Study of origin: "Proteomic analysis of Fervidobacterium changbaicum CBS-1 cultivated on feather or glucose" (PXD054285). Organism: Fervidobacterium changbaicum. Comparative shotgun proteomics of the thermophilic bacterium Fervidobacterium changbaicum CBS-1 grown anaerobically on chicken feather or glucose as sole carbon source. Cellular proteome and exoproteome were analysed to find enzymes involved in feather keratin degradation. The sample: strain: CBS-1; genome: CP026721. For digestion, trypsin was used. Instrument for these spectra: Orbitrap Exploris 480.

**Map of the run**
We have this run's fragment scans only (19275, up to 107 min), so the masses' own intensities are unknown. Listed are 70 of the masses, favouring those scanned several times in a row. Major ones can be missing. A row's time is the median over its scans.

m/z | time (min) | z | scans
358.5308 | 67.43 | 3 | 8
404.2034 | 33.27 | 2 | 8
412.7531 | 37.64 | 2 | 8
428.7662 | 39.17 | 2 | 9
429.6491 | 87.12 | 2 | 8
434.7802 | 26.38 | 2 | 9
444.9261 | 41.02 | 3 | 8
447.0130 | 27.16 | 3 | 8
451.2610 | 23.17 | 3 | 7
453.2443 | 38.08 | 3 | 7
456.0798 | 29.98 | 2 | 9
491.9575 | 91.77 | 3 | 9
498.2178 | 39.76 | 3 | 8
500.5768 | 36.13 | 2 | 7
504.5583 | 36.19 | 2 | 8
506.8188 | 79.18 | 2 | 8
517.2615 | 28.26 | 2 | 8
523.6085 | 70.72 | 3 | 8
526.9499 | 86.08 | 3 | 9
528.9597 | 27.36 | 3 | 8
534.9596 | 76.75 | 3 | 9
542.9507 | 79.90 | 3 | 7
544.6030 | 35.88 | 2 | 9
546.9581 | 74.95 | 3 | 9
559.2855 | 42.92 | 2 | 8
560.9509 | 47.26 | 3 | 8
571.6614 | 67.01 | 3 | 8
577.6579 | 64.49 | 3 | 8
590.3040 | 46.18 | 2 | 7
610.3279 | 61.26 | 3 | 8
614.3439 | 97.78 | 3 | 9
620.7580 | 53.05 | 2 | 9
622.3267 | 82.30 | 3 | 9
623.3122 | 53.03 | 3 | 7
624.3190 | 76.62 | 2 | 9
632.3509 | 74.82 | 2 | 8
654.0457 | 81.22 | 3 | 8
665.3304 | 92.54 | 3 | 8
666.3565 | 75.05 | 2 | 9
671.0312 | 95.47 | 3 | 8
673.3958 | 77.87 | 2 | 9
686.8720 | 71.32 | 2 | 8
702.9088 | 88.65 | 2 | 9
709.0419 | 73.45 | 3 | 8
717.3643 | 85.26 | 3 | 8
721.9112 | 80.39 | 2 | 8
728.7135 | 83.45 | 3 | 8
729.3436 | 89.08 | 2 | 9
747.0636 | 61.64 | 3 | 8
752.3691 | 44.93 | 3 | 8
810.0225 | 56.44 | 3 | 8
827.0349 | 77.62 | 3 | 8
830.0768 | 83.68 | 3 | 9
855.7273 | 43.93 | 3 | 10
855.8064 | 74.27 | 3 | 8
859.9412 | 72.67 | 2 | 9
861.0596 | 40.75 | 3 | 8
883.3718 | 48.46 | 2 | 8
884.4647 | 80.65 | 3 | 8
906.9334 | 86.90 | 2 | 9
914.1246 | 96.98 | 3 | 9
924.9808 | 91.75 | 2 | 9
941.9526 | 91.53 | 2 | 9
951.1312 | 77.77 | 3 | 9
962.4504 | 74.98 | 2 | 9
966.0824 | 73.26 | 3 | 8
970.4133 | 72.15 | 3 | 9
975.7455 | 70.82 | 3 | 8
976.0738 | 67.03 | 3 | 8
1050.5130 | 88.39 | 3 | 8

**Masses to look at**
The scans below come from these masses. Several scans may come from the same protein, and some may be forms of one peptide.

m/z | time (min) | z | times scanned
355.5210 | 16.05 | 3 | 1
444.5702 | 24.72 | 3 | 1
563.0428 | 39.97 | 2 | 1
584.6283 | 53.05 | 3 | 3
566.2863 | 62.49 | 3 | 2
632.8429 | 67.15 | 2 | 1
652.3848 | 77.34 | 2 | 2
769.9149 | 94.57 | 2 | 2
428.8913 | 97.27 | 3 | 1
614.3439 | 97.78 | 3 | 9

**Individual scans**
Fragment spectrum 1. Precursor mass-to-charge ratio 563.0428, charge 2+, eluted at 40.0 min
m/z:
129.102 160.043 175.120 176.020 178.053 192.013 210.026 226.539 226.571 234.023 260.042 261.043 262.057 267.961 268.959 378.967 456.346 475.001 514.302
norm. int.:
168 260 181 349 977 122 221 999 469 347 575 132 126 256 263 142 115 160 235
Matches: no reliable match

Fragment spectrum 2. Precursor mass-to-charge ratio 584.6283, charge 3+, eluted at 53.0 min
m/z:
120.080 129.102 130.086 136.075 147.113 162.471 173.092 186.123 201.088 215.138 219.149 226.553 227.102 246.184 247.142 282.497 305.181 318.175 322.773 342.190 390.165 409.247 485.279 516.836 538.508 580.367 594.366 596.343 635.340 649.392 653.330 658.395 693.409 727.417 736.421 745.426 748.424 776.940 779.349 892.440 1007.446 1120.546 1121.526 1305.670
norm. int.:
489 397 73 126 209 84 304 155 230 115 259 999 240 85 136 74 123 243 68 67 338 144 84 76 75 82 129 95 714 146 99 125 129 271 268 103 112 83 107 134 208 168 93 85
Matches: {"AEFVGKLDLSEEEGTK": "almost certain"}
Identified fragments:
ion	m/z
y_1+	147.113
y_3+	305.181
y_7+	779.349
y_8+	892.440
y_9+	1007.446
y_10+	1120.546
y_12+	1305.670
y_12++	653.330
b_2+	201.088
b_7+	745.426
y_1-H2O+	129.102
y_1-NH3+	130.086
b_7-H2O+	727.417
a_2+	173.092
F immonium	120.080

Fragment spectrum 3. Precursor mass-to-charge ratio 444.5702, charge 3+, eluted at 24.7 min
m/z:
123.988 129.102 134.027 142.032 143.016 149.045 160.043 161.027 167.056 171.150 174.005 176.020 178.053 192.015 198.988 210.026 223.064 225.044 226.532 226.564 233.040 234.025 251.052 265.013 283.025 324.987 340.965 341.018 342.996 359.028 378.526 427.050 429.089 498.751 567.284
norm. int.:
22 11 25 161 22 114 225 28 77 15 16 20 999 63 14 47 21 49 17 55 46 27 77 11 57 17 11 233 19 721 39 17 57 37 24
Matches: {"VVHFQEFNRR": "about even"}
Identified fragments:
ion	m/z
y_7++	498.751
y_8++	567.284
y_8+++	378.526
a_2+	171.150

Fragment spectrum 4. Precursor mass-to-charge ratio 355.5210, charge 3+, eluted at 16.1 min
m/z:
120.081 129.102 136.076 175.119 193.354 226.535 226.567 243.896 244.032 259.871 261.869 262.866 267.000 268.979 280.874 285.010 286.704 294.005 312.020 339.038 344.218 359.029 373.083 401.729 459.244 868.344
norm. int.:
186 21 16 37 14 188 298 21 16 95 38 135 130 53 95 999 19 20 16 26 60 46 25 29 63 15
Matches: {"FDDDRLKR": "highly likely"}
Identified fragments:
ion	m/z
y_1+	175.119
y_4++	286.704
y_5++	344.218
y_6++	401.729
y_7++	459.244
F immonium	120.081

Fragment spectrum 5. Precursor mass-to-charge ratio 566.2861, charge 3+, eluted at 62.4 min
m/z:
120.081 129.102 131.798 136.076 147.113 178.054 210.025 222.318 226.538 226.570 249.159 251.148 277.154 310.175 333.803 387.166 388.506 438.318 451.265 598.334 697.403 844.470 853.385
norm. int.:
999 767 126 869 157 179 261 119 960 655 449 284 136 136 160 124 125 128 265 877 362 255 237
Matches: {"LHSTENGNFVFYIR": "highly likely"}
Identified fragments:
ion	m/z
y_3+	451.265
y_4+	598.334
y_5+	697.403
y_6+	844.470
b_2+	251.148
b_8+	853.385
int YI-CO	249.159
int YI	277.154
F immonium	120.081
Y immonium	136.076

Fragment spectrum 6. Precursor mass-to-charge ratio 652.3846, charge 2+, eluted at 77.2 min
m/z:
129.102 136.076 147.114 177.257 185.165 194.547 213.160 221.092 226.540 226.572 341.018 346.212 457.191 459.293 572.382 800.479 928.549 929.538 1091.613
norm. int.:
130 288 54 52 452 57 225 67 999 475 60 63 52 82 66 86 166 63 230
Matches: {"IVYGAIDILAQK": "almost certain"}
Identified fragments:
ion	m/z
y_1+	147.114
y_3+	346.212
y_4+	459.293
y_5+	572.382
y_7+	800.479
y_9+	928.549
y_10+	1091.613
b_2+	213.160
y_1-H2O+	129.102
a_2+	185.165
int YG	221.092
Y immonium	136.076

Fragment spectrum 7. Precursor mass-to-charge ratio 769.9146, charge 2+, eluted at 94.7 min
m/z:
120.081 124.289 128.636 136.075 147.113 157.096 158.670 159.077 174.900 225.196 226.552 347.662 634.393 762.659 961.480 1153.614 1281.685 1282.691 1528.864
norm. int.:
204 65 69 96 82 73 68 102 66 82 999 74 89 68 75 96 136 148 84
Matches: {"SAVGAGDSFLAGFVLK": "highly likely"}
Identified fragments:
ion	m/z
y_1+	147.113
y_6+	634.393
y_13+	1281.685
b_2+	159.077
F immonium	120.081
y_13+ M+1	1282.691

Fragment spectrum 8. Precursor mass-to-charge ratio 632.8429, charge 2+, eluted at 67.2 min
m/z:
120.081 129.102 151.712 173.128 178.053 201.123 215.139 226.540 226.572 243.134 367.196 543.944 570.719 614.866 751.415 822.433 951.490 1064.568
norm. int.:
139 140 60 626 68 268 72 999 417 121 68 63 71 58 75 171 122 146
Matches: {"TVLEAAAELGYK": "highly likely"}
Identified fragments:
ion	m/z
y_3+	367.196
y_8+	822.433
y_10+	1064.568
b_2+	201.123
y_1-H2O+	129.102
a_2+	173.128

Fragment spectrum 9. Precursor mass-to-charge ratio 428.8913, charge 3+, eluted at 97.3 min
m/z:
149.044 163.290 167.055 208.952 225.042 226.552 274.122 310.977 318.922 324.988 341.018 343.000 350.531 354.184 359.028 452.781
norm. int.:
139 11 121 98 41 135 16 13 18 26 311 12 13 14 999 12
Matches: no confident match

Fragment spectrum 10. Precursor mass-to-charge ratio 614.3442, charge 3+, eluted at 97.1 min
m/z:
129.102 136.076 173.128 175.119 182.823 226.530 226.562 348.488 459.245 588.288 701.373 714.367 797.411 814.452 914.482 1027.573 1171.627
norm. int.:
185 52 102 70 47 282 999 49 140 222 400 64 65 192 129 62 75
Matches: {"TVKEVIEDIIIEFHR": "almost certain"}
Identified fragments:
ion	m/z
y_1+	175.119
y_3+	459.245
y_4+	588.288
y_5+	701.373
y_6+	814.452
b_8+	914.482
b_9+	1027.573
a_2+	173.128

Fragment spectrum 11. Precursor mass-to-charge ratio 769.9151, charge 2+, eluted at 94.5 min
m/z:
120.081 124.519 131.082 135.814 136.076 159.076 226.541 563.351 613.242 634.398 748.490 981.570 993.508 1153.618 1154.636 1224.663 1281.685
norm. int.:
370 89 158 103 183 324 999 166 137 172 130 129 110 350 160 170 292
The same precursor as scan 7 and at about the same time. Recurring here: that scan's b_2+, y_6+ and y_13+.
Matches: {"SAVGAGDSFLAGFVLK": "highly likely"}
Identified fragments:
ion	m/z
y_5+	563.351
y_6+	634.398
y_9+	981.570
y_11+	1153.618
y_12+	1224.663
y_13+	1281.685
b_2+	159.076
a_2+	131.082
F immonium	120.081

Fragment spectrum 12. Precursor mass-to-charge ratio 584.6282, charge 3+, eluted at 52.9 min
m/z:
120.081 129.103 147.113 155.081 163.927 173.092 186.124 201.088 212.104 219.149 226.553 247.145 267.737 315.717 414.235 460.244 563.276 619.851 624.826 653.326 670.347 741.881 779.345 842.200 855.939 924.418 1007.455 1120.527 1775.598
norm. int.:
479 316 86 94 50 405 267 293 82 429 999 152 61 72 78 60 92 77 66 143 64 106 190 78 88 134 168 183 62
The same precursor as scan 2 and at about the same time. Shared peaks include scan 2's b_2+, y_1+, y_7+, y_9+, y_10+ and y_12++.
Matches: {"AEFVGKLDLSEEEGTK": "almost certain"}
Identified fragments:
ion	m/z
y_1+	147.113
y_5+	563.276
y_7+	779.345
y_9+	1007.455
y_10+	1120.527
y_11++	624.826
y_12++	653.326
b_2+	201.088
y_1-H2O+	129.103
a_2+	173.092
int GKLD	414.235
F immonium	120.081

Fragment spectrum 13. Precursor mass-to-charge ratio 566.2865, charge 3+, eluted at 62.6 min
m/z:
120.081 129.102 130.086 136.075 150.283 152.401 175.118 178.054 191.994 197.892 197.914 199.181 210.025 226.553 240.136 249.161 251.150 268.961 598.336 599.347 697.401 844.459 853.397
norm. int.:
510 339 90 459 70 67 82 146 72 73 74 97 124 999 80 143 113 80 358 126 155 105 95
The same precursor as scan 5 and at about the same time. The peaks in common include that scan's b_2+, y_4+, y_5+ and y_6+.
Matches: {"LHSTENGNFVFYIR": "highly likely"}
Identified fragments:
ion	m/z
y_1+	175.118
y_4+	598.336
y_5+	697.401
y_6+	844.459
b_2+	251.150
F immonium	120.081
Y immonium	136.075

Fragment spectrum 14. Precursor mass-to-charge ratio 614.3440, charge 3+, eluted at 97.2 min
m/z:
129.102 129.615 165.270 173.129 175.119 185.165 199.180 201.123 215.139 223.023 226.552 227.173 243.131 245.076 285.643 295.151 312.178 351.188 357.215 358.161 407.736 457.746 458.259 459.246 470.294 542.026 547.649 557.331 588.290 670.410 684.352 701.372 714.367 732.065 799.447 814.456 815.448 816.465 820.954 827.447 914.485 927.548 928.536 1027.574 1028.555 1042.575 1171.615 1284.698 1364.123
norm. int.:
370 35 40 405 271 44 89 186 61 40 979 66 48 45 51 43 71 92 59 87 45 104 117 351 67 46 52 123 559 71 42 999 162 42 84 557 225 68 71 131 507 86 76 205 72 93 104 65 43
Same precursor as scan 10 and at about the same time. Recurring here: that scan's b_8+, b_9+, y_1+, y_3+, y_4+, y_5+ and y_6+.
Matches: {"TVKEVIEDIIIEFHR": "almost certain"}
Identified fragments:
ion	m/z
y_1+	175.119
y_2+	312.178
y_3+	459.246
y_4+	588.290
y_5+	701.372
y_5++	351.188
y_6+	814.456
y_6++	407.736
y_7+	927.548
y_8+	1042.575
y_9+	1171.615
y_10+	1284.698
y_13++	820.954
b_2+	201.123
b_4+	458.259
b_5+	557.331
b_6+	670.410
b_7+	799.447
b_8+	914.485
b_8++	457.746
b_9+	1027.574
y_2-NH3+	295.151
y_4-H2O++	285.643
y_5-NH3+	684.352
a_2+	173.129
int ED	245.076
int VKE	357.215
int IED	358.161
int KEVI	470.294

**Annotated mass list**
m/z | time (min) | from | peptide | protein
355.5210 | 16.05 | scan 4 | FDDDRLKR | -
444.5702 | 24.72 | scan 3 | VVHFQEFNRR (uncertain) | -
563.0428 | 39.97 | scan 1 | unlabelled | -
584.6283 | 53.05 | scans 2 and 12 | AEFVGKLDLSEEEGTK | -
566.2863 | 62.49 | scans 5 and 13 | LHSTENGNFVFYIR | -
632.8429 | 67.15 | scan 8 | TVLEAAAELGYK | -
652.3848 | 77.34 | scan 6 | IVYGAIDILAQK | -
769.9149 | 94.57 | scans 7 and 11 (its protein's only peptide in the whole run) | SAVGAGDSFLAGFVLK | Ribokinase (A0ABX5QSC6) (rests on one peptide)
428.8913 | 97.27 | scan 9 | unlabelled | -
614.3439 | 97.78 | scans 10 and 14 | TVKEVIEDIIIEFHR | -